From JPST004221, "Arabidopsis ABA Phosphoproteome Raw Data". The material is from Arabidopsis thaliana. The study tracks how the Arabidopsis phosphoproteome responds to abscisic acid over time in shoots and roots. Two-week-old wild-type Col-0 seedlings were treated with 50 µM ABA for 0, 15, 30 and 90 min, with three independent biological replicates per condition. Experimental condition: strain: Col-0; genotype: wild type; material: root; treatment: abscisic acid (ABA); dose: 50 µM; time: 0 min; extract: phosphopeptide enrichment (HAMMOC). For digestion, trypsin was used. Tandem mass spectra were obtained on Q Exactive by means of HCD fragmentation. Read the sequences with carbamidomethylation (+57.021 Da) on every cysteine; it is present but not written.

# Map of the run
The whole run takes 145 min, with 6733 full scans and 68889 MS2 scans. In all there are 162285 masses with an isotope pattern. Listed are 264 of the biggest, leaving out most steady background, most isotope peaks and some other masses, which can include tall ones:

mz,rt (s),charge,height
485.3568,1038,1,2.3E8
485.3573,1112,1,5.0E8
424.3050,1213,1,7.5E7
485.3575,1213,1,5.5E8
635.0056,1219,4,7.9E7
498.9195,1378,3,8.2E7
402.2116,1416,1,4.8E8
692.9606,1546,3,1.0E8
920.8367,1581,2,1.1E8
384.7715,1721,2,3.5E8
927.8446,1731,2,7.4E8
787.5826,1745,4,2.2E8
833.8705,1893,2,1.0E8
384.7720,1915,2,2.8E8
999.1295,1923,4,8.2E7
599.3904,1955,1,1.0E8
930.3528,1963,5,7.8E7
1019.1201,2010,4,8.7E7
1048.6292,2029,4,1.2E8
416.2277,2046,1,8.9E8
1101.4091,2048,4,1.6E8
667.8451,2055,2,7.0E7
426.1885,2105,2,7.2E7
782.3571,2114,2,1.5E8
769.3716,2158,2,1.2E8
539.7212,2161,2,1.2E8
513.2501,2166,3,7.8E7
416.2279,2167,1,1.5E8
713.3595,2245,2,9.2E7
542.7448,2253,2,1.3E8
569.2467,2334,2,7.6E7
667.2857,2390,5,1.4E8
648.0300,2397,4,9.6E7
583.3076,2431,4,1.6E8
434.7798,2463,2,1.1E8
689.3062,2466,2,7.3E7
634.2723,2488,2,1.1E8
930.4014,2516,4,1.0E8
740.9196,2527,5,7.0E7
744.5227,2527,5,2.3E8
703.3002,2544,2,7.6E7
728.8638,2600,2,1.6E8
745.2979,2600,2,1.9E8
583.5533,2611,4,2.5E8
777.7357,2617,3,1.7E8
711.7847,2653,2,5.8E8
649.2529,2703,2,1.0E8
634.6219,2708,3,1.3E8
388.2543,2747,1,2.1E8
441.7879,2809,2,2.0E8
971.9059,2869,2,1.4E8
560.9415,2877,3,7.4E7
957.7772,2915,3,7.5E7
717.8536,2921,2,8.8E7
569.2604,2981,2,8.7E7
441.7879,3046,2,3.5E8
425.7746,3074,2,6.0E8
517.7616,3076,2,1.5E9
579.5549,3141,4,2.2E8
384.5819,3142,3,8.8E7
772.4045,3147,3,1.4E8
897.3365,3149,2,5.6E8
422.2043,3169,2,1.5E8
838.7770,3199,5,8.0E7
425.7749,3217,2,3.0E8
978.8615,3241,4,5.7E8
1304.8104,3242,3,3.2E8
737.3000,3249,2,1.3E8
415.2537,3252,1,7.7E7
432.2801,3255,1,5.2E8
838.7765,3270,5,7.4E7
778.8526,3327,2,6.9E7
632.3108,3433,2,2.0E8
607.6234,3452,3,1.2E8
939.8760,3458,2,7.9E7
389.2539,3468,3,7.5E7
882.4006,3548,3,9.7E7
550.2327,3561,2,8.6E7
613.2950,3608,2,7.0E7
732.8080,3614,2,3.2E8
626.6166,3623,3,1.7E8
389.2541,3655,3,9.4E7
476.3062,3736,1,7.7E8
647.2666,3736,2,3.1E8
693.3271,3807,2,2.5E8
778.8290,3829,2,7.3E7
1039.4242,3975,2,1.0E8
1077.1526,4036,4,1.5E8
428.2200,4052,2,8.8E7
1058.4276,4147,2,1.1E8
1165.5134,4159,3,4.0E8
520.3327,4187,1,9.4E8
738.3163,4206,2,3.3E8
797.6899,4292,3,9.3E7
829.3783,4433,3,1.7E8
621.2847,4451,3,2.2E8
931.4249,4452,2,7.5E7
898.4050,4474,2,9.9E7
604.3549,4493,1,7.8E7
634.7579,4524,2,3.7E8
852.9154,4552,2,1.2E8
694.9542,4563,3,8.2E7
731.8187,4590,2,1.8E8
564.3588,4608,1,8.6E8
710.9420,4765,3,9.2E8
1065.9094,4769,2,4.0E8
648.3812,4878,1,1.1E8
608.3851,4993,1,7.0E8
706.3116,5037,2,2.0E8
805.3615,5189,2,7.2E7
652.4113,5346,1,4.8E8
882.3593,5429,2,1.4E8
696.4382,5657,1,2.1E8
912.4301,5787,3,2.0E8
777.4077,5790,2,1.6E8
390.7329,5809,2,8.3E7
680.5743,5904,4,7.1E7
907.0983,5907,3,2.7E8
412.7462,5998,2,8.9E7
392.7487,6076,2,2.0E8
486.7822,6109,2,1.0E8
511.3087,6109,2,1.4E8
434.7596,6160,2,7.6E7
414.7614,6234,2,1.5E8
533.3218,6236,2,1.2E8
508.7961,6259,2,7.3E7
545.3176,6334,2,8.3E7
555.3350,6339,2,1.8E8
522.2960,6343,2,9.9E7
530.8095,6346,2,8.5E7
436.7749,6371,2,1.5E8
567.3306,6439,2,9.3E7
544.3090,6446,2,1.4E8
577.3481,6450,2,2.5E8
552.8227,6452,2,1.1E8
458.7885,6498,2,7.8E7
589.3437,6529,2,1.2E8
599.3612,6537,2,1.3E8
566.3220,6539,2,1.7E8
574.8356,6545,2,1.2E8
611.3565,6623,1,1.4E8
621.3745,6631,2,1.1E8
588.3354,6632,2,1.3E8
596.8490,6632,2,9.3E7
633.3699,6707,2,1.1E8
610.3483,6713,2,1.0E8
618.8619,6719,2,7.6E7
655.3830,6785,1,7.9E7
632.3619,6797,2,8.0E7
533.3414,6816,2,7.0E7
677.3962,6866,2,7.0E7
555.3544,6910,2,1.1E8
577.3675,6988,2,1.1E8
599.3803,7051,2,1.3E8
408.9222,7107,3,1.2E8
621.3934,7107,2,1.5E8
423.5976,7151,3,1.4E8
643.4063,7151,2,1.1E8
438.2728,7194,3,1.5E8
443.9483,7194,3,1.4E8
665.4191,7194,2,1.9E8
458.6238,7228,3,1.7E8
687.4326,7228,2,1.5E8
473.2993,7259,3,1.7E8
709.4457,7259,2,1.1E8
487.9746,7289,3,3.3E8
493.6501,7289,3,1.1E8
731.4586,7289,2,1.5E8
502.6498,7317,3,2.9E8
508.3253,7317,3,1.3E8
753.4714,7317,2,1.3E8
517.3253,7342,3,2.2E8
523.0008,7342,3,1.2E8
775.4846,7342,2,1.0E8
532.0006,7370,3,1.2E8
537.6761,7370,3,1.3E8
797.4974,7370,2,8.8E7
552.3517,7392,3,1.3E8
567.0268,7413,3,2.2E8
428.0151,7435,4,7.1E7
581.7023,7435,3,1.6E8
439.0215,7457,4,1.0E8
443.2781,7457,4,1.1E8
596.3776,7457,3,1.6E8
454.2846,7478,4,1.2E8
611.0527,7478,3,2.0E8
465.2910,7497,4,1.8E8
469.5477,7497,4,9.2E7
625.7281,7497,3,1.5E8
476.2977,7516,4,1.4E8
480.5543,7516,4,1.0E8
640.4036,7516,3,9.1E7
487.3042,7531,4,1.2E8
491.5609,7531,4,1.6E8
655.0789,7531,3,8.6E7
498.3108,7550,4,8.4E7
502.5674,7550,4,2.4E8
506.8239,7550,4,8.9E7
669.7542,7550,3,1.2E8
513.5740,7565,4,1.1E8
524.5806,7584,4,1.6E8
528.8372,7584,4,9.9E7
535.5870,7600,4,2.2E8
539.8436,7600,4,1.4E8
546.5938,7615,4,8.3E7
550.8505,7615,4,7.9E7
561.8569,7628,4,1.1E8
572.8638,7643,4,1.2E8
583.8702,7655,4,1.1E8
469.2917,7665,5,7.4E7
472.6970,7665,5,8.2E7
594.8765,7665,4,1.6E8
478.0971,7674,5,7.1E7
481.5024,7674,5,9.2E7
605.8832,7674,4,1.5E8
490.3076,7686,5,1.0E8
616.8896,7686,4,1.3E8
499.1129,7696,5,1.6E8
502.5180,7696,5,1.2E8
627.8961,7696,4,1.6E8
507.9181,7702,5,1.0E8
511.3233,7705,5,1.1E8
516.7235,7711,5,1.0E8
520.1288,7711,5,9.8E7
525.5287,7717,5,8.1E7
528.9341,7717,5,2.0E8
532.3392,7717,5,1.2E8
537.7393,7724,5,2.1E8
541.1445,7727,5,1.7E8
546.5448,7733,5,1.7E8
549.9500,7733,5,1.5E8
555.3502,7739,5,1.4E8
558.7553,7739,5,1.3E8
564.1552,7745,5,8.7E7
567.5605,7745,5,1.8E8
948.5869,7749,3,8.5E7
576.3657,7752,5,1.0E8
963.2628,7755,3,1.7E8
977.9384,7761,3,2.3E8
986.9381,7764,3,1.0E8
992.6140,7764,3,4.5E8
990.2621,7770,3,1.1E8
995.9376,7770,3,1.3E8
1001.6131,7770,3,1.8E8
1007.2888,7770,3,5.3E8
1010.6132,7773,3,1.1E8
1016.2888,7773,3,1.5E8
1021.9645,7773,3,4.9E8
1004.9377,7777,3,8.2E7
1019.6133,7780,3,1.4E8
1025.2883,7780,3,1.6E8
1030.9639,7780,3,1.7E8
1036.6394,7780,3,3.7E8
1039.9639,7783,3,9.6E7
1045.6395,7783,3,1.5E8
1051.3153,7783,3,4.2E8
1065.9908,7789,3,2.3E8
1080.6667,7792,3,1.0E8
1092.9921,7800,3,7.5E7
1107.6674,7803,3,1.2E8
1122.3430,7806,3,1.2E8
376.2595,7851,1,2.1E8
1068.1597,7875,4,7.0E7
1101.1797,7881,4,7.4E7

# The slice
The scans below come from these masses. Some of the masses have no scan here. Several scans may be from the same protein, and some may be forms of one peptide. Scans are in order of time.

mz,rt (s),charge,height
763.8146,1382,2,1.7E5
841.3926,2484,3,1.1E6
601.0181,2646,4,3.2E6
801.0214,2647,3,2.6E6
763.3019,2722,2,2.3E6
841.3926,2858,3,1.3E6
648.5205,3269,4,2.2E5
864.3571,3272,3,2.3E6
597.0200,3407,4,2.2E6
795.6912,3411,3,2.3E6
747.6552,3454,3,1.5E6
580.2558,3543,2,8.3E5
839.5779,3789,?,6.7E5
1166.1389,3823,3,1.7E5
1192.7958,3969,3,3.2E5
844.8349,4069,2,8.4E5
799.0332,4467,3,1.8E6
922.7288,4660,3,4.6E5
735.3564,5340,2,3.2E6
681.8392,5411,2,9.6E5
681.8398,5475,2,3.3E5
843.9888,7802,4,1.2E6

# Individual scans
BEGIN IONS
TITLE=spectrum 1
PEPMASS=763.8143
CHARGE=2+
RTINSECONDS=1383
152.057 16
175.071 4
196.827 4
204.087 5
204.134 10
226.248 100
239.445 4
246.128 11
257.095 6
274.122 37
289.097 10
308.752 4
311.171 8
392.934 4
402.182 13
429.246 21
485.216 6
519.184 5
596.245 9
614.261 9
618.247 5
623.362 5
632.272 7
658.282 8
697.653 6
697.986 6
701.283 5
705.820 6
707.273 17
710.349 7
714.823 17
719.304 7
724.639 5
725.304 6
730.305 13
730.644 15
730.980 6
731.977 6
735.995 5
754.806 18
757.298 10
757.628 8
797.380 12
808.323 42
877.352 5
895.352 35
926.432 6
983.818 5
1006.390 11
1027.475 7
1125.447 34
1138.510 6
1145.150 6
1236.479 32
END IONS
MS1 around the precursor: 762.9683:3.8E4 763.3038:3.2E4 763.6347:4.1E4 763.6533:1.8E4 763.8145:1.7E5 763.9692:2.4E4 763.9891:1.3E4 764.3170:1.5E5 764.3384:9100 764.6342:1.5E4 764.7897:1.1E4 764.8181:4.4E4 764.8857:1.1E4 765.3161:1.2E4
Leading candidate: LCQTESPDS(ph)PQGK
P(correct): 99%
Alternative assignments: none close
Protein: Chromatin structure-remodeling complex protein SYD (SYD, F4IHS2)
Identified fragments:
ion	m/z
y7+	808.323
b2+	274.122
y8+	895.352
y10+	1125.447
y11-NH3+	1236.479
y4+	429.246
precursor-H2O++	754.806
y12++	707.273
precursor-H3PO4++	714.823
b3+	402.182
y8-H3PO4+	797.380
y9-H2O+	1006.390
a2+	246.128
int(CQ)	289.097
y2+	204.134
b5-H2O+	614.261
y5+	596.245
y12-H3PO4++	658.282
y7-H3PO4+	710.349
b5+	632.272
y10-H3PO4+	1027.475
b6+	719.304
b4-H2O+	485.216
y9-H3PO4+	926.432
y8-H2O+	877.352
y11-H2O++	618.247
int(CQTE)	519.184

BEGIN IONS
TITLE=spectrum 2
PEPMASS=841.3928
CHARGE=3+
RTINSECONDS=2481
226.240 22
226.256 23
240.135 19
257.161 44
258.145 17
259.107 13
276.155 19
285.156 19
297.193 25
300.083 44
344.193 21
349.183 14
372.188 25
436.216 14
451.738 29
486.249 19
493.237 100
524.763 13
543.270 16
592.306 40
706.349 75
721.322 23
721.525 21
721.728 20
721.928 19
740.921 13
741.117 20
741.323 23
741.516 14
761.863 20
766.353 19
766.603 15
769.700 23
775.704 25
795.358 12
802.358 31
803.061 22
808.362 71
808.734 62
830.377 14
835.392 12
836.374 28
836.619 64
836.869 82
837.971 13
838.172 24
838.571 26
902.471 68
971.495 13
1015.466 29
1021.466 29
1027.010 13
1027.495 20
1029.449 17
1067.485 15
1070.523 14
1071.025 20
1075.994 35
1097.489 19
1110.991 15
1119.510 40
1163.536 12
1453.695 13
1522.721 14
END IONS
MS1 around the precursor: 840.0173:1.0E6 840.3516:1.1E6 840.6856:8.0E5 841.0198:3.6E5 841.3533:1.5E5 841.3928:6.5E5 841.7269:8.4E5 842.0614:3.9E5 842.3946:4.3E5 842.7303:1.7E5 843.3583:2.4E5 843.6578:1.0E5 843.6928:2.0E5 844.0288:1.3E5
Leading candidate: GGGISPAKPTNTGGGSNS(ph)PVNVGSSSR
P(correct): 85%
Alternative assignments: something else (15%)
Protein: TPR repeat-containing thioredoxin TTL1 (TTL1, Q9MAH1)
Identified fragments:
ion	m/z
y5+	493.237
y7+	706.349
y9+	902.471
precursor-H3PO4+++	808.734
a4+	257.161
y6+	592.306
y23++	1119.510
y22++	1075.994
b22++	1015.466
y9++	451.738
b5+	372.188
int(PAK)	297.193
a5+	344.193
b18-H3PO4++	761.863
y23-H3PO4++ M+1	1071.025
y10-H3PO4++	486.249
int(GIS-H2O)	240.135
b4+	285.156
int(GIS)	258.145
y11-H3PO4++	543.270
y22-NH3++	1067.485
y23-NH3++	1110.991
y3+	349.183
b18-H3PO4+	1522.721
y4+	436.216
y23-H3PO4++	1070.523
b17+	1453.695
y10-H3PO4+	971.495
y22-H3PO4++	1027.010
precursor-H2O+++	835.392

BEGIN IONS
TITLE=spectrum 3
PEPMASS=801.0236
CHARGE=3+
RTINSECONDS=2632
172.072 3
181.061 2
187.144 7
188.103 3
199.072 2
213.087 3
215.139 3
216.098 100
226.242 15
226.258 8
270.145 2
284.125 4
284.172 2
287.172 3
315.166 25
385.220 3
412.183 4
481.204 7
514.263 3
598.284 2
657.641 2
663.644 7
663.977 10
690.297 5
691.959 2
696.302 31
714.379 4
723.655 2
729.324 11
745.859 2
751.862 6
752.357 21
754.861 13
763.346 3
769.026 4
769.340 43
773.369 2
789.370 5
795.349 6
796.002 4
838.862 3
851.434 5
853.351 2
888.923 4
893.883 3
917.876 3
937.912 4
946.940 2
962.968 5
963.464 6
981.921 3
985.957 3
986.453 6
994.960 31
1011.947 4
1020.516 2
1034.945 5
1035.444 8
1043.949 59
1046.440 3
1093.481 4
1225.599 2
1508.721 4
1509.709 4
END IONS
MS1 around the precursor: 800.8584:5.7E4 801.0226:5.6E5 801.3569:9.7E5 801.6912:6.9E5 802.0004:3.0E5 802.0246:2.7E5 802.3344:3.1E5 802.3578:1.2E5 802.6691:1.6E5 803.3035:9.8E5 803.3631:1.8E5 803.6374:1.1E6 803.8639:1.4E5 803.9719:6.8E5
Leading candidate: TNVPDAQS(ph)PGEM(ox)NLHTVETHK
P(correct): 99%
Alternative assignments: none close
Protein: Chromatin structure-remodeling complex protein SYD (SYD, F4IHS2)
Identified fragments:
ion	m/z
b2+	216.098
y18++	1043.949
y18-H3PO4++	994.960
y18+++	696.302
b3+	315.166
y13++	754.861
y19+++	729.324
y18-NH3++	1035.444
precursor-NH3+++	795.349
y14-H3PO4++	789.370
y18-H2O++	1034.945
y7+	851.434
y19++	1093.481
y6+	714.379
y18-CH4SO++	1011.947
y16++	937.912
y13+	1508.721
int(PDAQ)	412.183
int(PDA)	284.125
y16-H3PO4++	888.923
y3+	385.220
a3+	287.172
y15-NH3++	893.883
int(PD)	213.087
a2+	188.103
y4+	514.263
b2-NH3+	199.072
y2+	284.172
b6+	598.284
y13-H2O++	745.859
y10+	1225.599

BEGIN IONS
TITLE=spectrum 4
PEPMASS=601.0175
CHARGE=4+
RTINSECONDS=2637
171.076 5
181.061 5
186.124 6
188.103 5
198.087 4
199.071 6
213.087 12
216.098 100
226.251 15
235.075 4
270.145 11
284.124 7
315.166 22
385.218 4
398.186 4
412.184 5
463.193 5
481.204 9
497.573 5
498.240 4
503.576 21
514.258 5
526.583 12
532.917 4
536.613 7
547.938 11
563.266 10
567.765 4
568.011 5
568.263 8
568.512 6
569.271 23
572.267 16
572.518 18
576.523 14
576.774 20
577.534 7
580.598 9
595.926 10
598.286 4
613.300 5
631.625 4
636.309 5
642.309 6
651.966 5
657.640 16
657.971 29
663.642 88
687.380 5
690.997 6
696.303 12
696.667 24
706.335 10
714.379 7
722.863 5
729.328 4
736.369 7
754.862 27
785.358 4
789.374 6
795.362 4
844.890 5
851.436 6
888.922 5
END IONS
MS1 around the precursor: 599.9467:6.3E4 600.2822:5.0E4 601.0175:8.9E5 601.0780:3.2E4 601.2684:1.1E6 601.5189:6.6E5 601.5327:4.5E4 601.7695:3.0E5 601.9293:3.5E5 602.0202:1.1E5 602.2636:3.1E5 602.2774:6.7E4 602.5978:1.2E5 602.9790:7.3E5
The same neutral mass as scan 3, in a different charge state and at about the same time. Shared peaks include scan 3's b6+, y3+, y4+, y6+, y7+, y13++, y18+++ and y19+++.
Leading candidate: TNVPDAQS(ph)PGEM(ox)NLHTVETHK
P(correct): 99%
Alternative assignments: none close
Protein: Chromatin structure-remodeling complex protein SYD (SYD, F4IHS2)
Identified fragments:
ion	m/z
b2+	216.098
y13++	754.862
b3+	315.166
y13+++	503.576
precursor-H3PO4++++ M+1	576.774
precursor-H3PO4++++	576.523
y18+++	696.303
y12++	706.335
y6+	714.379
int(PDA)	284.124
y7+	851.436
y14-H3PO4++	789.374
b2-NH3+	199.071
int(PDAQ)	412.184
y13-CH4SO++	722.863
y10++	613.300
y4+	514.258
y16-H3PO4++	888.922
a2+	188.103
b6+	598.286
y3+	385.218
b8-H3PO4+	795.362
y19+++	729.328
b2-H2O+	198.087

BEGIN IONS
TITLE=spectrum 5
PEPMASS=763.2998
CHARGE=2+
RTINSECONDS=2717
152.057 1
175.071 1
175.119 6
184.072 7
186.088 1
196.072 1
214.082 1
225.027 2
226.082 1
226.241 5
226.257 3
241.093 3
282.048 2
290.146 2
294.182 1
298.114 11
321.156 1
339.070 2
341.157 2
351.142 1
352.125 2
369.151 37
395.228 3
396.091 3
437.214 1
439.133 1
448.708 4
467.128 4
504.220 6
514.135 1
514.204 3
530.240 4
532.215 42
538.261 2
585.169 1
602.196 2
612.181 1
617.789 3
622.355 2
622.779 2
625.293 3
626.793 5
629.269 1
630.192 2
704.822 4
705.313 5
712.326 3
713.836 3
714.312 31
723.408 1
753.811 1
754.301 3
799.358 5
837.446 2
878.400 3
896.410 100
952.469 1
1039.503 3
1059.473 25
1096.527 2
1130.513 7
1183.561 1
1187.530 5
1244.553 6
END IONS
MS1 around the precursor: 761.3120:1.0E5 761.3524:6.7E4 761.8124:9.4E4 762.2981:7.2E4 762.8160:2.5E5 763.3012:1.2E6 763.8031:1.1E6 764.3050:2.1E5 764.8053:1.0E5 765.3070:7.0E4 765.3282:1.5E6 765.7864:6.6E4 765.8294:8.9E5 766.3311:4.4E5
Leading candidate: S(ph)GGGGAYPSSSTFDR
P(correct): 99%
Alternative assignments: none close
Protein: Glycine-rich RNA-binding protein RZ1C (RZ1C, Q8RWN5)
Identified fragments:
ion	m/z
y8+	896.410
b7-H3PO4+	532.215
b6-H3PO4+	369.151
precursor-H3PO4++	714.312
y9+	1059.473
b5-H3PO4+	298.114
b3-H3PO4+	184.072
y10+	1130.513
y12+	1244.553
y1+	175.119
y11+	1187.530
y7+	799.358
y8++	448.708
b6+	467.128
y9++	530.240
y6+	712.326
y8-H2O+	878.400
y5+	625.293
b4-H3PO4+	241.093
precursor-H2O++	754.301
b5+	396.091
b3+	282.048
b2+	225.027
a7+	602.196
b7+	630.192
b4+	339.070
y4+	538.261
y12++	622.779
y2+	290.146
b8-H3PO4+	629.269
int(SS)	175.071
y3+	437.214
int(GGA)	186.088
a6+	439.133
b7-H2O+	612.181

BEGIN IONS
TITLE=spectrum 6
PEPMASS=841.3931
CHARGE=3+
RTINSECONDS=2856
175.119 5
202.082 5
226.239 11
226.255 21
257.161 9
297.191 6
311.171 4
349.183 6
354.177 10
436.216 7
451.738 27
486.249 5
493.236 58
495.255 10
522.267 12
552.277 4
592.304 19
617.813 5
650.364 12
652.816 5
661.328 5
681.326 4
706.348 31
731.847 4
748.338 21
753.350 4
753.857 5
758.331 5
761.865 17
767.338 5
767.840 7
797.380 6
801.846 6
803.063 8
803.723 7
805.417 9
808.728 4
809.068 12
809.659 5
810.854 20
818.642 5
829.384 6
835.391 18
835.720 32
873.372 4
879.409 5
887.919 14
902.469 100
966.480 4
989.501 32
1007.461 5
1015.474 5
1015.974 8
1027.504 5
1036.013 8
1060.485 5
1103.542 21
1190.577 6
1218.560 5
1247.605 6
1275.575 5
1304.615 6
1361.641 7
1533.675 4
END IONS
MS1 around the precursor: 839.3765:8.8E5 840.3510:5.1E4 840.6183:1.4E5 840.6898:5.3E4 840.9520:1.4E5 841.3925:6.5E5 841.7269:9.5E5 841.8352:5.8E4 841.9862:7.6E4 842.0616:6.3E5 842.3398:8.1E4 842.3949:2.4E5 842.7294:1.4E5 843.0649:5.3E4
Same precursor as scan 2, but 6 min later. A modification may sit on another residue here, which would move the fragments between the two sites. The peaks in common include that scan's b22++, y3+, y4+, y5+, y6+, y7+, y9+ and y9++.
Leading candidate: GGGIS(ph)PAKPTNTGGGSNSPVNVGSSSR
P(correct): 99%
Alternative assignments: none close
Protein: TPR repeat-containing thioredoxin TTL1 (TTL1, Q9MAH1)
Identified fragments:
ion	m/z
y9+	902.469
y5+	493.236
precursor-NH3+++	835.720
y10+	989.501
y7+	706.348
y9++	451.738
y11+	1103.542
b8+	748.338
b18++	810.854
y6+	592.304
precursor-H2O+++	835.391
b18-H3PO4++	761.865
y19++	887.919
b7-H3PO4+	522.267
b8-H3PO4+	650.364
precursor-H3PO4+++ M+1	809.068
y10++	495.255
b5-H3PO4+	354.177
y8+	805.417
y22++	1036.013
b22++ M+1	1015.974
y15+	1361.641
y4+	436.216
b17++ M+1	767.840
y12+	1190.577
y13+	1247.605
y3+	349.183
y14+	1304.615
b18-H2O++	801.846
int(PAK)	297.191
b22++	1015.474
y14++	652.816
b14+	1275.575
b17++	767.338
y19-NH3++	879.409
b11+	1060.485
y10-H2O++	486.249
y1+	175.119
b16-H3PO4++	661.328
b17-H2O++	758.331
y22-NH3++	1027.504
b13+	1218.560
int(SN)	202.082
b15-H3PO4++	617.813
y15++	681.326
precursor-H3PO4+++	808.728
b17+	1533.675
int(PVN)	311.171
y16++	731.847
y11++	552.277
b22-H3PO4++	966.480

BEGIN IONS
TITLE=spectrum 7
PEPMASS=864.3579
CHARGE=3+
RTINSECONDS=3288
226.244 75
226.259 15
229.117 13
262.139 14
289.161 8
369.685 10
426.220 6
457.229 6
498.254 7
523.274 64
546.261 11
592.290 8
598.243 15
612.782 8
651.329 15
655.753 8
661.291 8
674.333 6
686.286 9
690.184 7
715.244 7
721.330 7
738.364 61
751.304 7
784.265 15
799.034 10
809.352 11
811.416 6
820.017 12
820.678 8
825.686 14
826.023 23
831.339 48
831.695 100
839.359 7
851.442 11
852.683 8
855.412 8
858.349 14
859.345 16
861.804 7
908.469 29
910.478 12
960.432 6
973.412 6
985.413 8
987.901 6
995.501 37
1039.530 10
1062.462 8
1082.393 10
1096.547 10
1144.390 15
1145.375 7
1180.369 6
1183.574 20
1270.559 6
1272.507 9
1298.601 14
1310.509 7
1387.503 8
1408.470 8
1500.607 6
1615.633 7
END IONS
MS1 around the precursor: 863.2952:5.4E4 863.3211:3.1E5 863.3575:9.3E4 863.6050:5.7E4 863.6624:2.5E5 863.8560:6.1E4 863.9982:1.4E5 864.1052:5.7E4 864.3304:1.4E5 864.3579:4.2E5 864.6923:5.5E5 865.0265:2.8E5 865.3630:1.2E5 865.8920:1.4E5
Leading candidate: S(ph)FDRES(ph)PSNLDSTSGISQPHNR
P(correct): 99%
Alternative assignments: none close
Protein: Chromatin structure-remodeling complex protein SYD (SYD, F4IHS2)
Identified fragments:
ion	m/z
precursor-H3PO4+++	831.695
y4+	523.274
y6+	738.364
y9+	995.501
y8+	908.469
y11+	1183.574
b6-H3PO4+	784.265
y5+	651.329
b10-H3PO4++	598.243
y12+	1298.601
precursor-H2O+++	858.349
y4++	262.139
int(LD)	229.117
y7+	851.442
y10+	1096.547
b9-H3PO4+	1082.393
y6++	369.685
y11++	592.290
y2+	289.161
b11+	1408.470
y16++	855.412
b11-H3PO4++	655.753
y9++	498.254
b11-H3PO4+	1310.509
b5+	715.244
b15-H2O++	861.804
y6-NH3+	721.330
y3+	426.220
b9+	1180.369

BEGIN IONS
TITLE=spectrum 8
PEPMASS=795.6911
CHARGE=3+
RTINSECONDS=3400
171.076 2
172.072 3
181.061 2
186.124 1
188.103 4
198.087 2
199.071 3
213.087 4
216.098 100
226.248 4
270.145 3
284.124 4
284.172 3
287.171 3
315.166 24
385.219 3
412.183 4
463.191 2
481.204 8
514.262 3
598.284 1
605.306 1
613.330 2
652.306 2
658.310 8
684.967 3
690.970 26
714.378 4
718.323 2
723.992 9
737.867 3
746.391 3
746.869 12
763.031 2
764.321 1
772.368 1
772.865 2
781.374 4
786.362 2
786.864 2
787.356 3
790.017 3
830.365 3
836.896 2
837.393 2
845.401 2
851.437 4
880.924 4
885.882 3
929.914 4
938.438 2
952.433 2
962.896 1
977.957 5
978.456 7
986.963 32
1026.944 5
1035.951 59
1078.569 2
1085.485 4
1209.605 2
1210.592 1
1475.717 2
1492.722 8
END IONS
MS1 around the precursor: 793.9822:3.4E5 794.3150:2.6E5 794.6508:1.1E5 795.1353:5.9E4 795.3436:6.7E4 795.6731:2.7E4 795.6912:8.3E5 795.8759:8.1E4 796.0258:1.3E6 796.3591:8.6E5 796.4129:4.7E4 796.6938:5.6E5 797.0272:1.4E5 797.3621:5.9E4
Relative to scan 4, the neutral mass is about 15.99 Da lighter. Recurring here: scan 4's b2+, b3+, b6+, y3+, y4+, y6+ and y7+. Shifted by that mass, divided by the ion's charge: scan 4's y10++ to 605.306, y13++ to 746.869, y18+++ to 690.970, y19+++ to 723.992.
Leading candidate: TNVPDAQS(ph)PGEMNLHTVETHK
P(correct): 99%
Alternative assignments: none close
Protein: Chromatin structure-remodeling complex protein SYD (SYD, F4IHS2)
Identified fragments:
ion	m/z
b2+	216.098
y18++	1035.951
y18-H3PO4++	986.963
y18+++	690.970
b3+	315.166
y13++	746.869
y19+++	723.992
y13+	1492.722
y18-H2O++	1026.944
y19++	1085.485
y16++	929.914
int(PDA)	284.124
a2+	188.103
y16-H3PO4++	880.924
y7+	851.437
y6+	714.378
y14-H3PO4++	781.374
int(PDAQ)	412.183
int(PD)	213.087
y15-NH3++	885.882
y3+	385.219
b2-NH3+	199.071
y4+	514.262
a3+	287.171
precursor-NH3+++	790.017
b15-H3PO4++	787.356
y2+	284.172
y14++	830.365
y17-H3PO4++	938.438
precursor-H3PO4+++	763.031
y10+	1209.605
b2-H2O+	198.087
y9+	1078.569
y15-H3PO4++	845.401
y5+	613.330
b6+	598.284
y10++	605.306

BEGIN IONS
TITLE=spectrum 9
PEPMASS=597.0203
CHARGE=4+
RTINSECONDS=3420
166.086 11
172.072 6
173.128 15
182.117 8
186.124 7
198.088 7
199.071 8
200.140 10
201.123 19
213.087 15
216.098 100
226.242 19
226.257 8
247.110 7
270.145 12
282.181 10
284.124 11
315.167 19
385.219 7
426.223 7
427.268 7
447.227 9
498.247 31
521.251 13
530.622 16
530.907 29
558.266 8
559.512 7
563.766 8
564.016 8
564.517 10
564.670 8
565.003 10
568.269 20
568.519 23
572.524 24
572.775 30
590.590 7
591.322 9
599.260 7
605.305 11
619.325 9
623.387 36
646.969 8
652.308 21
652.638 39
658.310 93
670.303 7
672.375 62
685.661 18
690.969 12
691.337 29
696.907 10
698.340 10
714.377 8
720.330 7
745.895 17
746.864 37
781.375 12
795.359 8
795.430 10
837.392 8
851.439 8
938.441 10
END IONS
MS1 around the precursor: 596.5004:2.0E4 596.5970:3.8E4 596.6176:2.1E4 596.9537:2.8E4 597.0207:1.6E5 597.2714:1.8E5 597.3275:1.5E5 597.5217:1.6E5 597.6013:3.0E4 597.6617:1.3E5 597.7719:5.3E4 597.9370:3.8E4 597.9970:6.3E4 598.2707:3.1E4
Same neutral mass as scan 8, at another charge and at about the same time. Recurring here: scan 8's b2+, b3+, y3+, y6+, y7+, y10++, y13++ and y18+++.
Leading candidate: TNVPDAQS(ph)PGEMNLHTVETHK
P(correct): 99%
Alternative assignments: none close
Protein: Chromatin structure-remodeling complex protein SYD (SYD, F4IHS2)
Identified fragments:
ion	m/z
b2+	216.098
y13++	746.864
y13+++	498.247
precursor-H3PO4++++ M+1	572.775
precursor-H3PO4++++	572.524
b3+	315.167
y18+++	690.969
y14-H3PO4++	781.375
int(PDA)	284.124
y10++	605.305
y12++	698.340
y17-H3PO4++	938.441
y6+	714.377
b8-H3PO4+	795.359
b2-NH3+	199.071
y7+	851.439
b2-H2O+	198.088
y7++	426.223
y3+	385.219

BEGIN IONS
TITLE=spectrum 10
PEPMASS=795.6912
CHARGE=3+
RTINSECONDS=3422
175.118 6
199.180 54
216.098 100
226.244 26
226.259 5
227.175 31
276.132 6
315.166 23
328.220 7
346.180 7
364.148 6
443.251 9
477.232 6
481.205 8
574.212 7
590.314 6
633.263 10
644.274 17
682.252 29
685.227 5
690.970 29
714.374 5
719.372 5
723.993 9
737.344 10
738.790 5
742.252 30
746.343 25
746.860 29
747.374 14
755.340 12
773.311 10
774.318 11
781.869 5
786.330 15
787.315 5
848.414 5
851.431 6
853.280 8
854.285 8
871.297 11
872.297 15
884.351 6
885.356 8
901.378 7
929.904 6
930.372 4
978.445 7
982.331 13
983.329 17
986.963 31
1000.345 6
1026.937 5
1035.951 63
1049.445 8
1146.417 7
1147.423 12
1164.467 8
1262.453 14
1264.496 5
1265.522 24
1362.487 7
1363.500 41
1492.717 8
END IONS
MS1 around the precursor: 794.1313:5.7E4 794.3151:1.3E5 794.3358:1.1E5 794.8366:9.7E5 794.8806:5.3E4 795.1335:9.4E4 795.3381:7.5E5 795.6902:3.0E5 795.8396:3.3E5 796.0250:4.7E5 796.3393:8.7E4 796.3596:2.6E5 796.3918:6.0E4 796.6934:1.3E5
The same precursor as scan 8 and at about the same time. Shared peaks include scan 8's y6+, y7+, y13+, y13++, y16++, y18++, y18+++ and y19+++.
Leading candidate: TNVPDAQS(ph)PGEMNLHTVETHK
P(correct): 90%
Alternative assignments: none close
Protein: Chromatin structure-remodeling complex protein SYD (SYD, F4IHS2)
Identified fragments:
ion	m/z
b2+	216.098
y18++	1035.951
y18-H3PO4++	986.963
y13++	746.860
y18+++	690.970
b3+	315.166
y19+++	723.993
y13+	1492.717
y16++	929.904
y7+	851.431
y6+	714.374
y18-H2O++	1026.937

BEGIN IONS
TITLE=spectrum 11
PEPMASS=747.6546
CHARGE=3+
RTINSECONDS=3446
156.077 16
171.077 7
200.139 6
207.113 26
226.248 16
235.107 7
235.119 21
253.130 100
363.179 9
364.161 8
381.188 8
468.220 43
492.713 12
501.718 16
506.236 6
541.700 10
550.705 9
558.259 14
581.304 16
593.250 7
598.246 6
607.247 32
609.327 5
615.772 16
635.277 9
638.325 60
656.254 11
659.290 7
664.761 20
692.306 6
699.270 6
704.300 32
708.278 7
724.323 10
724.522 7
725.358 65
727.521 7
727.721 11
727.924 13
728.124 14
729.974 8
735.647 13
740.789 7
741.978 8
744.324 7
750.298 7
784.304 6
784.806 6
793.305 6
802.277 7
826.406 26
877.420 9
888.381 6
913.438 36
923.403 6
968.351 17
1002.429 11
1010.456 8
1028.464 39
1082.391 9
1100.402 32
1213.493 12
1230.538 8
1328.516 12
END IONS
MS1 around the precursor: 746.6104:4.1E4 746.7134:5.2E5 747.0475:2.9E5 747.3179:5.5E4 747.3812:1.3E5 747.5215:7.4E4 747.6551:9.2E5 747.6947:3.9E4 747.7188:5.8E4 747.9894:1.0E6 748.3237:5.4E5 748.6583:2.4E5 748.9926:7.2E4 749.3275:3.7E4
Leading candidate: SFDRES(ph)PSNLDSTSGISQPH
P(correct): 99%
Alternative assignments: none close
Protein: Chromatin structure-remodeling complex protein SYD (SYD, F4IHS2)
Identified fragments:
ion	m/z
y2+	253.130
y7+	725.358
y6+	638.325
y4+	468.220
y10+	1028.464
y9+	913.438
b6-H3PO4+	704.300
b9+	1100.402
b10++	607.247
a2+	207.113
y8+	826.406
y2-H2O+	235.119
b11++	664.761
b8-H2O+	968.351
b9-H3PO4++	501.718
b11-H3PO4++	615.772
y1+	156.077
y5+	581.304
b10-H3PO4++	558.259
b11+	1328.516
b10+	1213.493
b9-H3PO4+	1002.429
b11-NH3++	656.254
b9-H2O++	541.700
b5+	635.277
b9-H2O+	1082.391
b9++	550.705
y7++	363.179
precursor-NH3+++	741.978
b11-H3PO4+	1230.538
y3-NH3+	364.161
y3+	381.188
y10-H2O+	1010.456
b6+	802.277
b12-H3PO4++	659.290
b2+	235.107
b12++	708.278
b4+	506.236
b14-H2O++	793.305
b10-H2O++	598.246
b12-H2O++	699.270
b8-H3PO4+	888.381

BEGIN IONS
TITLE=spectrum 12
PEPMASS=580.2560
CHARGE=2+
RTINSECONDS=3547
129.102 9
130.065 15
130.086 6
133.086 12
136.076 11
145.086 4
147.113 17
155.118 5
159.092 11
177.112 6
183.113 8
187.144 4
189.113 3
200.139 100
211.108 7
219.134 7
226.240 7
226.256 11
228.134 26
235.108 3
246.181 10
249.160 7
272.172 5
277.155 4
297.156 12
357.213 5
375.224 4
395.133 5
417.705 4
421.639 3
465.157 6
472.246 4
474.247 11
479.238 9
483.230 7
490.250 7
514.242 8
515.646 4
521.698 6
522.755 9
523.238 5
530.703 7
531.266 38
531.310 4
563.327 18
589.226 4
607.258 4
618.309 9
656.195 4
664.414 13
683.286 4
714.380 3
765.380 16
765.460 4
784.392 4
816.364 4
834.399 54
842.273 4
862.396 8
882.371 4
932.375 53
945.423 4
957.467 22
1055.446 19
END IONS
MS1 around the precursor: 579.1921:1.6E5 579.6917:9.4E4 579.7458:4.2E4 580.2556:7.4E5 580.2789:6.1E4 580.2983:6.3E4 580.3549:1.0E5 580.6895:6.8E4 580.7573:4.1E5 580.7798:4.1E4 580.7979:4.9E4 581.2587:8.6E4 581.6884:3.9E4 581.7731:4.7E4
Leading candidate: NIS(ph)FQDEVK
P(correct): 99%
Alternative assignments: none close
Protein: Chromatin structure-remodeling complex protein SYD (SYD, F4IHS2)
Identified fragments:
ion	m/z
a2+	200.139
y7-H3PO4+	834.399
y7+	932.375
precursor-H3PO4++	531.266
b2+	228.134
y1+	147.113
y6+	765.380
b3-H3PO4+	297.156
y8-H3PO4++	474.247
y2+	246.181
y5+	618.309
y1-H2O+	129.102
y4+	490.250
b2-NH3+	211.108
y1-NH3+	130.086
y8++	523.238
b3+	395.133
y3-H2O+	357.213
y3+	375.224
y7-H3PO4++	417.705

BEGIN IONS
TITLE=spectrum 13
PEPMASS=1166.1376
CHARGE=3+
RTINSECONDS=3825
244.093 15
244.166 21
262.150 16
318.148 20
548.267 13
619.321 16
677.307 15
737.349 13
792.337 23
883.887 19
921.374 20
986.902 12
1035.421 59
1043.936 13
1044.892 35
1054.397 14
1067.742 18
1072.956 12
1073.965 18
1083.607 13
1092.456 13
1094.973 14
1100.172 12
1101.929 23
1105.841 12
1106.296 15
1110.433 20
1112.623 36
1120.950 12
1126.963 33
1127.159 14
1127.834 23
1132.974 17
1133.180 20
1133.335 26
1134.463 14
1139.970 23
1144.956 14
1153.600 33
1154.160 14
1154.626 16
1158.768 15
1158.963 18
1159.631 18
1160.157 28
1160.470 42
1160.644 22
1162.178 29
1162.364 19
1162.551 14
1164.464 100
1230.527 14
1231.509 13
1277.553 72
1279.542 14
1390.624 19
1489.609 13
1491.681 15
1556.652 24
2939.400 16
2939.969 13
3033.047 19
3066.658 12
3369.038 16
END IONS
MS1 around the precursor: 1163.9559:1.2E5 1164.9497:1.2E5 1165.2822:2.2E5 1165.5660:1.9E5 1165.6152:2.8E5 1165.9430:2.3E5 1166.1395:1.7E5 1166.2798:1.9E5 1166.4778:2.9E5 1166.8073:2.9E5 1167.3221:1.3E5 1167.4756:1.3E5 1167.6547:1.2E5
Leading candidate: FENEADETRTS(ph)NATDDETLIENEDESDQAK
P(correct): 40%
Alternative assignments: FENEADETRTSNAT(ph)DDETLIENEDESDQAK (30%); FENEADETRT(ph)SNATDDETLIENEDESDQAK (15%); FENEADET(ph)RTSNATDDETLIENEDESDQAK (5%)
Protein: Chromatin structure-remodeling complex protein SYD (SYD, F4IHS2)
Identified fragments, assuming the first:
ion	m/z
y10+	1164.464
y11+	1277.553
y9+	1035.421
precursor-NH3+++	1160.470
b18-H2O++	1044.892
b19-NH3++	1101.929
y7+	792.337
b19++	1110.433
y8+	921.374
y12+	1390.624
y13+	1491.681
y6+	677.307
y5+	548.267
b9+	1092.456

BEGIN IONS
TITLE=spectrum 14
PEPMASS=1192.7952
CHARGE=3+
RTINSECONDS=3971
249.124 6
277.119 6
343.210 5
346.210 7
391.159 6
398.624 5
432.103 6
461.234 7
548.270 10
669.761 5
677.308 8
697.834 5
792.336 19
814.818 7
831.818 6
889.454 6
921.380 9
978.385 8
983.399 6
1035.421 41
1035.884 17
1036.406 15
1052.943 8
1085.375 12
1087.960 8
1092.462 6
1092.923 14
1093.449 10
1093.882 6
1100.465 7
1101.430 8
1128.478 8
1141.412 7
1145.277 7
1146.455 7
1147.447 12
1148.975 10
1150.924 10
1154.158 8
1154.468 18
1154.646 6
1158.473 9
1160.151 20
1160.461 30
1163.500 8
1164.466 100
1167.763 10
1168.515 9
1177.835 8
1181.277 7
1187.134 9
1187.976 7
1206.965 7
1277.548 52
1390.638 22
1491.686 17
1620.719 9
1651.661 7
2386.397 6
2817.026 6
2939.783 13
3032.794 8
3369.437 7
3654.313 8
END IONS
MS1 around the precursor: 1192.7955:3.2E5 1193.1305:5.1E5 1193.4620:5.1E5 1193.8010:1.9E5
Leading candidate: FENEADETRTS(ph)NAT(ph)DDETLIENEDESDQAK
P(correct): 40%
Alternative assignments: FENEADETRT(ph)S(ph)NATDDETLIENEDESDQAK (25%); FENEADETRT(ph)SNAT(ph)DDETLIENEDESDQAK (15%); FENEADET(ph)RTS(ph)NATDDETLIENEDESDQAK (5%)
Protein: Chromatin structure-remodeling complex protein SYD (SYD, F4IHS2)
Identified fragments, assuming the first:
ion	m/z
y10+	1164.466
y11+	1277.548
y9+	1035.421
y12+	1390.638
precursor-H3PO4+++	1160.151
y7+	792.336
y13+	1491.686
y10-NH3+	1147.447
b18-NH3++	1085.375
y5+	548.270
y8+	921.380
y14+	1620.719
precursor-NH3+++	1187.134
b19-H3PO4++	1101.430
y6+	677.308
b14-H3PO4++	814.818
b19-H2O++	1141.412
y4+	461.234
y10-H2O+	1146.455
b20++	1206.965
y3+	346.210
b9+	1092.462
b18++	1093.882
a2+	249.124
b2+	277.119
b3+	391.159

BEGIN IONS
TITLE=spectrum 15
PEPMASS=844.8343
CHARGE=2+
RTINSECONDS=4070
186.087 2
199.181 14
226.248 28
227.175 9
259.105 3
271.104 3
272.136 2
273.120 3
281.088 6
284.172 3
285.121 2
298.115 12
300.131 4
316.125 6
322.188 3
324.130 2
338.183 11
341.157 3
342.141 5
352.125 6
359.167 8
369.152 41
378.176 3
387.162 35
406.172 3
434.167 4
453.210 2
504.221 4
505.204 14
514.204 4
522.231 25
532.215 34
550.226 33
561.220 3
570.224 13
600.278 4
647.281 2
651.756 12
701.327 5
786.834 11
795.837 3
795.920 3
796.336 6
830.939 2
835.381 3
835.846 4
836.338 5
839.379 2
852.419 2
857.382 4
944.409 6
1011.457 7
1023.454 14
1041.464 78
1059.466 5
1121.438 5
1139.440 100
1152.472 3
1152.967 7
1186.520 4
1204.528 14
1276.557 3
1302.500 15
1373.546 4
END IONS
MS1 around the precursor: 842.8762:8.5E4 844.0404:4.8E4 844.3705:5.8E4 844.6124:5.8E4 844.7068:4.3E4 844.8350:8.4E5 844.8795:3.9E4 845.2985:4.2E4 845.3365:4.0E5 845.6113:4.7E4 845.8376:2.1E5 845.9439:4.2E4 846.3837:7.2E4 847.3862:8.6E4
Leading candidate: SGGGGAYPSS(ph)STFDRY
P(correct): 50%
Alternative assignments: SGGGGAYPSSS(ph)TFDRY (45%)
Protein: Glycine-rich RNA-binding protein RZ1C (RZ1C, Q8RWN5)
Identified fragments, assuming the first:
ion	m/z
y9+	1139.440
y9-H3PO4+	1041.464
b6-H2O+	369.152
b6+	387.162
b7-H2O+	532.215
b7+	550.226
a7+	522.231
y10+	1302.500
y10-H3PO4+	1204.528
y9++	570.224
y10++	651.756
b5-H2O+	298.115
y2+	338.183
a6+	359.167
b5+	316.125
y8-H3PO4+	944.409
y5+	701.327
y9-H2O+	1121.438
y7-H3PO4+	857.382
y4+	600.278
y11+	1373.546
b4+	259.105
y9-H2O++	561.220
y3+	453.210
int(DR)	272.136
int(GGA)	186.087
b8+	647.281

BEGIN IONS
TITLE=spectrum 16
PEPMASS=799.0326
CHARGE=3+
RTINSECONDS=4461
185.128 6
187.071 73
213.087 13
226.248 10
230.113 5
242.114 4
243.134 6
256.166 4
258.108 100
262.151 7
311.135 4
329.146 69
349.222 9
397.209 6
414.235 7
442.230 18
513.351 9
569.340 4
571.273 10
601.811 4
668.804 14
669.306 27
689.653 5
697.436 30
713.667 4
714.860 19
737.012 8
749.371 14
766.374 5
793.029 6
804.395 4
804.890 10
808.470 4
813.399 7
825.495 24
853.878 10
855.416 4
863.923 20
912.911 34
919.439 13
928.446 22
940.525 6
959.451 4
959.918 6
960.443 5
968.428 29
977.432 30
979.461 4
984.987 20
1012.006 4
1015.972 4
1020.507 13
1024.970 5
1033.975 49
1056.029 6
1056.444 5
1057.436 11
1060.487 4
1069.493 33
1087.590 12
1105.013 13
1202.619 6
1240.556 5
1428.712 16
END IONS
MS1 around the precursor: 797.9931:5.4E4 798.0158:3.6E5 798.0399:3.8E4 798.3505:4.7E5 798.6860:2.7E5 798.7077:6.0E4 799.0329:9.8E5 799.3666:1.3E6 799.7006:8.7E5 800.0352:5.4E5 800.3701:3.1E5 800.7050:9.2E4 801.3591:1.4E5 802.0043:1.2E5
Leading candidate: DAAALETQS(ph)PEDFDQPSPLRK
P(correct): 99%
Alternative assignments: none close
Protein: Sucrose transport protein SUC1 (SUC1, Q39232)
Identified fragments:
ion	m/z
b3+	258.108
b2+	187.071
b4+	329.146
y17++	1033.975
y15++	912.911
y18++	1069.493
y16++	977.432
y6+	697.436
y16-H2O++	968.428
y7+	825.495
y16-H3PO4++	928.446
y17-H3PO4++	984.987
y15-H3PO4++	863.923
y12++	714.860
b5+	442.230
y12+	1428.712
y13-H3PO4++	749.371
y18-H3PO4++	1020.507
y19++	1105.013
y9+	1087.590
y14-NH3++	853.878
b6+	571.273
y6++	349.222
y4+	513.351
y19+++	737.012
y14-H3PO4++	813.399
a5+	414.235
y8+	940.525
y19-H3PO4++	1056.029
int(AL)	185.128
y10+	1202.619
precursor-H2O+++	793.029
int(LE)	243.134
a3+	230.113
y17-H2O++	1024.970
precursor-H3PO4+++	766.374
y10++	601.811
int(AAL)	256.166
y18-H2O++	1060.487
b4-H2O+	311.135
y7-NH3+	808.470

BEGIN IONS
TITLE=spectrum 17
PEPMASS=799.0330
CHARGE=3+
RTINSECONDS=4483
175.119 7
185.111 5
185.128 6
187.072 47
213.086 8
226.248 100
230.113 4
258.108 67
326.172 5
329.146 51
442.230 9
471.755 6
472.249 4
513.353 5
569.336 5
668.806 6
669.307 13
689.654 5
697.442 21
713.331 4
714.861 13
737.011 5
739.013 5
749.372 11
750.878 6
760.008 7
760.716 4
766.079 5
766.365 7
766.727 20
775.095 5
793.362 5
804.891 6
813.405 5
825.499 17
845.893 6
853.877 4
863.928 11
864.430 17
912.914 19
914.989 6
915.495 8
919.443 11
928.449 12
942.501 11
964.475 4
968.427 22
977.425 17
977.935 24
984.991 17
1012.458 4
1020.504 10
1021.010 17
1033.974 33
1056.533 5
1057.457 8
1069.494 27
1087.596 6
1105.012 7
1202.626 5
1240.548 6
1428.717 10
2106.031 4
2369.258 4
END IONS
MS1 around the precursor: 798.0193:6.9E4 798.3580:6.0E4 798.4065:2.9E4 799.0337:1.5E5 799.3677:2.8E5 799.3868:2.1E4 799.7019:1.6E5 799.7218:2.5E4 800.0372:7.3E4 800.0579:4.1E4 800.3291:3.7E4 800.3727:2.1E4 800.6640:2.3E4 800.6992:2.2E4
Same precursor as scan 16 and at about the same time. The peaks in common include scan 16's y12+, y12++, y15++, y16++, y17++, y18++, y19++ and y19+++.
Leading candidate: DAAALETQS(ph)PEDFDQPSPLRK
P(correct): 99%
Alternative assignments: none close
Protein: Sucrose transport protein SUC1 (SUC1, Q39232)
Identified fragments:
ion	m/z
b3+	258.108
b4+	329.146
b2+	187.072
y17++	1033.974
y18++	1069.494
y16-H2O++	968.427
y6+	697.442
y15++	912.914
y16++	977.425
y17-H3PO4++	984.991
y7+	825.499
y18-H3PO4++ M+1	1021.010
y15-H3PO4++ M+1	864.430
y12++	714.861
y16-H3PO4++	928.449
y15-H3PO4++	863.928
y13-H3PO4++	749.372
y12+	1428.717
y18-H3PO4++	1020.504
b5+	442.230
precursor-H3PO4+++	766.365
y19++	1105.012
y9+	1087.596
int(AL)	185.128
y10+	1202.626
y19+++	737.011
precursor-NH3+++	793.362
y4+	513.353
y14-H3PO4++	813.405
y18+++	713.331
y14-NH3++	853.877
a3+	230.113

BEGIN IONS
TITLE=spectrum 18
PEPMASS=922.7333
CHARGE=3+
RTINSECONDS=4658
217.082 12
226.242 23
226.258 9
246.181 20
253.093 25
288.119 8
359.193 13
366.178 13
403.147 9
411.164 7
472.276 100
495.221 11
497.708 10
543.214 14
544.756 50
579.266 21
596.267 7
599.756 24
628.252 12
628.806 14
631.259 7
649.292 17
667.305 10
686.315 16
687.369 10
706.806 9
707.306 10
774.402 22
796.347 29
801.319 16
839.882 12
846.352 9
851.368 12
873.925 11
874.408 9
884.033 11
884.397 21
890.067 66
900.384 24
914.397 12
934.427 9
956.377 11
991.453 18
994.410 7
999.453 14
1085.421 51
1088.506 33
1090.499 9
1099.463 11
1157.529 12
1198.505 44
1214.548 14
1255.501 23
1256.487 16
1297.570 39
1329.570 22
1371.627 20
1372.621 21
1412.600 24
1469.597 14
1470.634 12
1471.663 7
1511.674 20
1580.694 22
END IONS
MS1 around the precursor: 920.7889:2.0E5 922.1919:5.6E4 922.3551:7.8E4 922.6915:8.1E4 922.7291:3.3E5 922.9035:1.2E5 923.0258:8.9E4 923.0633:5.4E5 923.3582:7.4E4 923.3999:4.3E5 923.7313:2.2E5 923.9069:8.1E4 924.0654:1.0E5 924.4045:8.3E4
Leading candidate: DHIETAECELVDVS(ph)PGCSSQPEVK
P(correct): 90%
Alternative assignments: none close
Protein: Chromatin structure-remodeling complex protein SYD (SYD, F4IHS2)
Identified fragments:
ion	m/z
y4+	472.276
precursor-H3PO4+++	890.067
b9+	1085.421
y10++	544.756
b10+	1198.505
b11+	1297.570
y10+	1088.506
b7+	796.347
b2+	253.093
b10++	599.756
b12+	1412.600
y11+	1255.501
b14-H3PO4+	1580.694
y7+	774.402
y11-H3PO4++	579.266
y13-H3PO4+ M+1	1372.621
y13-H3PO4+	1371.627
y2+	246.181
b13+	1511.674
y9+	991.453
b11++	649.292
y13-H3PO4++	686.315
y13+	1469.597
b9++	543.214
y12-H3PO4++	628.806
b3+	366.178
y11++	628.252
y11-H3PO4+	1157.529
b4+	495.221
b8+	956.377
b6+	667.305
b12++ M+1	707.306
y6+	687.369
b12++	706.806
y8+	934.427
b5+	596.267

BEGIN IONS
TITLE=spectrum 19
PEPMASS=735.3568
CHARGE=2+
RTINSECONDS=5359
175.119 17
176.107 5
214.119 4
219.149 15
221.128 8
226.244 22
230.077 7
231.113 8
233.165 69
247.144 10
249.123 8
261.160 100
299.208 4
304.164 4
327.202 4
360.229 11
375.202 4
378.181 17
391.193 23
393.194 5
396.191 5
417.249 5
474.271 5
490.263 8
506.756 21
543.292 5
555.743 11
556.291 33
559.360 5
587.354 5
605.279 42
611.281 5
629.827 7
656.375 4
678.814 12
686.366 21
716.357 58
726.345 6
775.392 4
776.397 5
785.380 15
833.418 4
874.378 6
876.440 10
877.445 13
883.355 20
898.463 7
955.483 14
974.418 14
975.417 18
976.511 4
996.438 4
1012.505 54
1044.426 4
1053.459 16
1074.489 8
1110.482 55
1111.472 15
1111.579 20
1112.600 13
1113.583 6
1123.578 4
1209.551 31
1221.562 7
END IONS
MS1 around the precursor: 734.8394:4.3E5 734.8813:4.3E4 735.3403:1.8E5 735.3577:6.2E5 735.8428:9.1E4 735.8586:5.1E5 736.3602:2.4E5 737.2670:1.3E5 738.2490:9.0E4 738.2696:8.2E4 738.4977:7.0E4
Leading candidate: IFVGGLS(ph)PEVTDR
P(correct): 99%
Alternative assignments: none close
Protein: Glycine-rich RNA-binding protein RZ1C (RZ1C, Q8RWN5)
Identified fragments:
ion	m/z
b2+	261.160
a2+	233.165
y6+	716.357
y10+	1110.482
y10-H3PO4+	1012.505
y11++	605.279
y11-H3PO4++	556.291
y11+	1209.551
y3+	391.193
y10-H3PO4++	506.756
precursor-H3PO4++	686.366
y11-H3PO4+	1111.579
y7+	883.355
y1+	175.119
y9+	1053.459
int(FV-CO)	219.149
y7-H3PO4+	785.380
y9-H3PO4+	955.483
y12++	678.814
y10++	555.743
b3+	360.229
int(FV)	247.144
y4+	490.263
y8-H3PO4+	898.463
y12-H3PO4++	629.827
precursor-H2O++	726.345
b5+	474.271
y7-H3PO4++	393.194
a6+	559.360
b4+	417.249
b6+	587.354
b7-H3PO4+	656.375
y8+	996.438
int(VGG)	214.119
int(VGGL)	327.202
int(FVG)	304.164

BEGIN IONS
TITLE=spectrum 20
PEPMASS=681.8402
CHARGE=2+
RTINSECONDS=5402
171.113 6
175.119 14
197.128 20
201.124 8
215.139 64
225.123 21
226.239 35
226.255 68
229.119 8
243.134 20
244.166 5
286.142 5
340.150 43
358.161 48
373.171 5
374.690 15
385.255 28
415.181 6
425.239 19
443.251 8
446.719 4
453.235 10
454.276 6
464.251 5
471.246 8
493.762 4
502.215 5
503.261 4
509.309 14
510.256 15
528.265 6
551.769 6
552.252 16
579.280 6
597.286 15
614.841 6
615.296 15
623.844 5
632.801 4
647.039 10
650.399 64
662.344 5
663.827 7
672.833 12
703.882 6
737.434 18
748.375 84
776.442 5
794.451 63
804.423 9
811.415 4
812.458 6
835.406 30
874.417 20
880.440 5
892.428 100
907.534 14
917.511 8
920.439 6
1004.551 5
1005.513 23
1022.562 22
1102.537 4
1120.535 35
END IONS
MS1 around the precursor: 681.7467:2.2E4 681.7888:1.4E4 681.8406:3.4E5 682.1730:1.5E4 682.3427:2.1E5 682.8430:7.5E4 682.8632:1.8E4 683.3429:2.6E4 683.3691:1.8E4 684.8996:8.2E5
Leading candidate: ELDLGSPVS(ph)PLR
P(correct): 99%
Alternative assignments: none close
Protein: TPR repeat-containing thioredoxin TTL1 (TTL1, Q9MAH1)
Identified fragments:
ion	m/z
y8+	892.428
y6+	748.375
y6-H3PO4+	650.399
a2+	215.139
y8-H3PO4+	794.451
b3+	358.161
b3-H2O+	340.150
y10+	1120.535
y7+	835.406
y3+	385.255
y9+	1005.513
y10-H3PO4+	1022.562
b2-H2O+	225.123
int(PV)	197.128
y8-H2O+	874.417
b2+	243.134
y7-H3PO4+	737.434
y4+	552.252
b6-H2O+	597.286
b6+	615.296
b5-H2O+	510.256
y6++	374.690
y1+	175.119
y9-H3PO4+	907.534
precursor-H2O++	672.833
b4-H2O+	453.235
int(LD)	229.119
b4+	471.246
int(LD-CO)	201.124
a4+	443.251
y10-H2O++	551.769
y4-H3PO4+	454.276
int(LG)	171.113
b5+	528.265
int(DLGS)	373.171
b9-H3PO4+	880.440
int(DLG)	286.142
b8+	811.415
y9++	503.261
y8++	446.719
y10-H2O+	1102.537

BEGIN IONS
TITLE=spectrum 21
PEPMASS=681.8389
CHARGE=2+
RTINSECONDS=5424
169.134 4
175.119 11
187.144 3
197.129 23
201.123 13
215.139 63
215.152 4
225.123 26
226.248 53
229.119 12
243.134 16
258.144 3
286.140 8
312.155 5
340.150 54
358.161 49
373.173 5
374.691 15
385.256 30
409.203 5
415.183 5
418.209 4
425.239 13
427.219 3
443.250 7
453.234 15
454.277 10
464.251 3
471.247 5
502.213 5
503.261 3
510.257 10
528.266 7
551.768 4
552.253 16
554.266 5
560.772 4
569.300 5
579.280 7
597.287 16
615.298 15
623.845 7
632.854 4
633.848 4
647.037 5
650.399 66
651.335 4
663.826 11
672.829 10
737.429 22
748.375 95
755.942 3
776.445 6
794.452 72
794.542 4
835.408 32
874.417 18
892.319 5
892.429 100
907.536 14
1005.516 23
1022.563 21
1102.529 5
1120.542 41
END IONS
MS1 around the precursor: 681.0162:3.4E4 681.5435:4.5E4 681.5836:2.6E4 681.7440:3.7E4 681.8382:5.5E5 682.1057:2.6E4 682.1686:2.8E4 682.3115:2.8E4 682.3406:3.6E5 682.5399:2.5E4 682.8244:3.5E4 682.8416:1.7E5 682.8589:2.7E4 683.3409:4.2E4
The same precursor as scan 20 and at about the same time. Recurring here: scan 20's y4+, y6+, y6++, y7+, y8+, y9+, y9++ and y10+.
Leading candidate: ELDLGSPVS(ph)PLR
P(correct): 99%
Alternative assignments: none close
Protein: TPR repeat-containing thioredoxin TTL1 (TTL1, Q9MAH1)
Identified fragments:
ion	m/z
y8+	892.429
y6+	748.375
y8-H3PO4+	794.452
y6-H3PO4+	650.399
a2+	215.139
b3-H2O+	340.150
b3+	358.161
y10+	1120.542
y7+	835.408
y3+	385.256
b2-H2O+	225.123
y9+	1005.516
int(PV)	197.129
y7-H3PO4+	737.429
y10-H3PO4+	1022.563
y8-H2O+	874.417
y4+	552.253
b2+	243.134
b6-H2O+	597.287
b6+	615.298
y6++	374.691
b4-H2O+	453.234
y9-H3PO4+	907.536
int(LD-CO)	201.123
int(LD)	229.119
y1+	175.119
precursor-H2O++	672.829
b5-H2O+	510.257
y4-H3PO4+	454.277
int(DLG)	286.140
a4+	443.250
b5+	528.266
int(DLGS)	373.173
y7-H2O++	409.203
b4+	471.247
y10-H2O+	1102.529
y10++	560.772
precursor-H3PO4++	632.854
int(PV-CO)	169.134
y7++	418.209
y10-H2O++	551.768
int(LGS)	258.144
y9++	503.261

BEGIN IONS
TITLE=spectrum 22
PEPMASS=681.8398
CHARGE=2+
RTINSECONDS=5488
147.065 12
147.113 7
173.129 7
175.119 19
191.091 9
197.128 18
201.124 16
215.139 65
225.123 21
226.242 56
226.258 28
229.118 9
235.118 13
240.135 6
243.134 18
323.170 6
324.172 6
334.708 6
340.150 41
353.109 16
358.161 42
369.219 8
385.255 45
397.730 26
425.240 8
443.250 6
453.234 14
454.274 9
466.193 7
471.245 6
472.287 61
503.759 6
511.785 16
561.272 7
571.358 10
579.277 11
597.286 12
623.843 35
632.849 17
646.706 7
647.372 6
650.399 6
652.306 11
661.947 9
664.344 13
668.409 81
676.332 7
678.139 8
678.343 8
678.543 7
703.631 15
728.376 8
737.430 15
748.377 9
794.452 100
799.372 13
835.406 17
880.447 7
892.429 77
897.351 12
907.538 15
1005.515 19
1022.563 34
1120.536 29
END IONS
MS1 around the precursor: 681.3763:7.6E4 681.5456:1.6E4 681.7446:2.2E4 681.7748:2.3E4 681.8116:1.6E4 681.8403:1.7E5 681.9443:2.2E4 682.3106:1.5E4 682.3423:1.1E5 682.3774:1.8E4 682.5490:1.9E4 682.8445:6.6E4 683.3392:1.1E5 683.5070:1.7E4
The same precursor as scan 20. A modification may sit on another residue here, which would move the fragments between the two sites. Recurring here: scan 20's b3+, b4+, y1+, y3+, y7+, y8+, y9+ and y10+.
Leading candidate: ELDLGS(ph)PVSPLR
P(correct): 99%
Alternative assignments: none close
Protein: TPR repeat-containing thioredoxin TTL1 (TTL1, Q9MAH1)
Identified fragments:
ion	m/z
y8-H3PO4+	794.452
y6+	668.409
y8+	892.429
a2+	215.139
y4+	472.287
y3+	385.255
b3+	358.161
b3-H2O+	340.150
y10-H3PO4+	1022.563
y10+	1120.536
y8-H3PO4++	397.730
b2-H2O+	225.123
y1+	175.119
y9+	1005.515
int(PV)	197.128
b2+	243.134
y7+	835.406
precursor-H3PO4++	632.849
int(LD-CO)	201.124
y10-H3PO4++	511.785
y7-H3PO4+	737.430
y9-H3PO4+	907.538
b4-H2O+	453.234
b6-H3PO4+	597.286
y5+	571.358
int(LD)	229.118
y4-H2O+	454.274
y7-H3PO4++	369.219
b9-H3PO4+	880.447
y6++	334.708
y6-H2O+	650.399
b4+	471.245
a4+	443.250

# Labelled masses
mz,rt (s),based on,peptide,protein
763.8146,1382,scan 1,LCQTESPDS(ph)PQGK,SYD
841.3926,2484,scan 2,GGGISPAKPTNTGGGSNS(ph)PVNVGSSSR,TTL1
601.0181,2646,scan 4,TNVPDAQS(ph)PGEM(ox)NLHTVETHK,SYD
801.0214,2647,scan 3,TNVPDAQS(ph)PGEM(ox)NLHTVETHK,SYD
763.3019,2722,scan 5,S(ph)GGGGAYPSSSTFDR,RZ1C
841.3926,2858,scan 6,GGGIS(ph)PAKPTNTGGGSNSPVNVGSSSR,TTL1
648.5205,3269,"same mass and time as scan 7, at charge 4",S(ph)FDRES(ph)PSNLDSTSGISQPHNR,SYD
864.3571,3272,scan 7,S(ph)FDRES(ph)PSNLDSTSGISQPHNR,SYD
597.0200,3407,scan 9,TNVPDAQS(ph)PGEMNLHTVETHK,SYD
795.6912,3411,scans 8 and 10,TNVPDAQS(ph)PGEMNLHTVETHK,SYD
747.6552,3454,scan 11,SFDRES(ph)PSNLDSTSGISQPH,SYD
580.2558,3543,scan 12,NIS(ph)FQDEVK,SYD
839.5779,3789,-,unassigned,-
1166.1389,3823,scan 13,FENEADETRTS(ph)NATDDETLIENEDESDQAK (site uncertain),SYD
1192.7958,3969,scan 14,FENEADETRTS(ph)NAT(ph)DDETLIENEDESDQAK (site uncertain),SYD
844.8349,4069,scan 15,SGGGGAYPSS(ph)STFDRY (site uncertain),RZ1C
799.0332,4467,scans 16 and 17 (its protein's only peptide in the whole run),DAAALETQS(ph)PEDFDQPSPLRK,SUC1 (rests on one peptide)
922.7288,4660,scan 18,DHIETAECELVDVS(ph)PGCSSQPEVK,SYD
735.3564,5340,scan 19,IFVGGLS(ph)PEVTDR,RZ1C
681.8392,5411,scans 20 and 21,ELDLGSPVS(ph)PLR,TTL1
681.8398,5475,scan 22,ELDLGS(ph)PVSPLR,TTL1
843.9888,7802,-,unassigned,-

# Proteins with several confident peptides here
- Scans 1, 3, 4, 7, 8, 9, 10, 11, 12, 13, 14 and 18: 7 peptides of Chromatin structure-remodeling complex protein SYD (SYD, F4IHS2). These scans cover residues 149-170, 693-722, 1380-1392, 1899-1919, 2068-2076 and 3469-3492 of its 3574 residues.
- Scans 2, 6, 20, 21 and 22: 2 peptides of TPR repeat-containing thioredoxin TTL1 (TTL1, Q9MAH1). These scans cover residues 34-45 and 179-205 of its 699 residues.
- Scans 5, 15 and 19: 3 peptides of Glycine-rich RNA-binding protein RZ1C (RZ1C, Q8RWN5). These scans cover residues 9-21 and 295-310 of its 310 residues.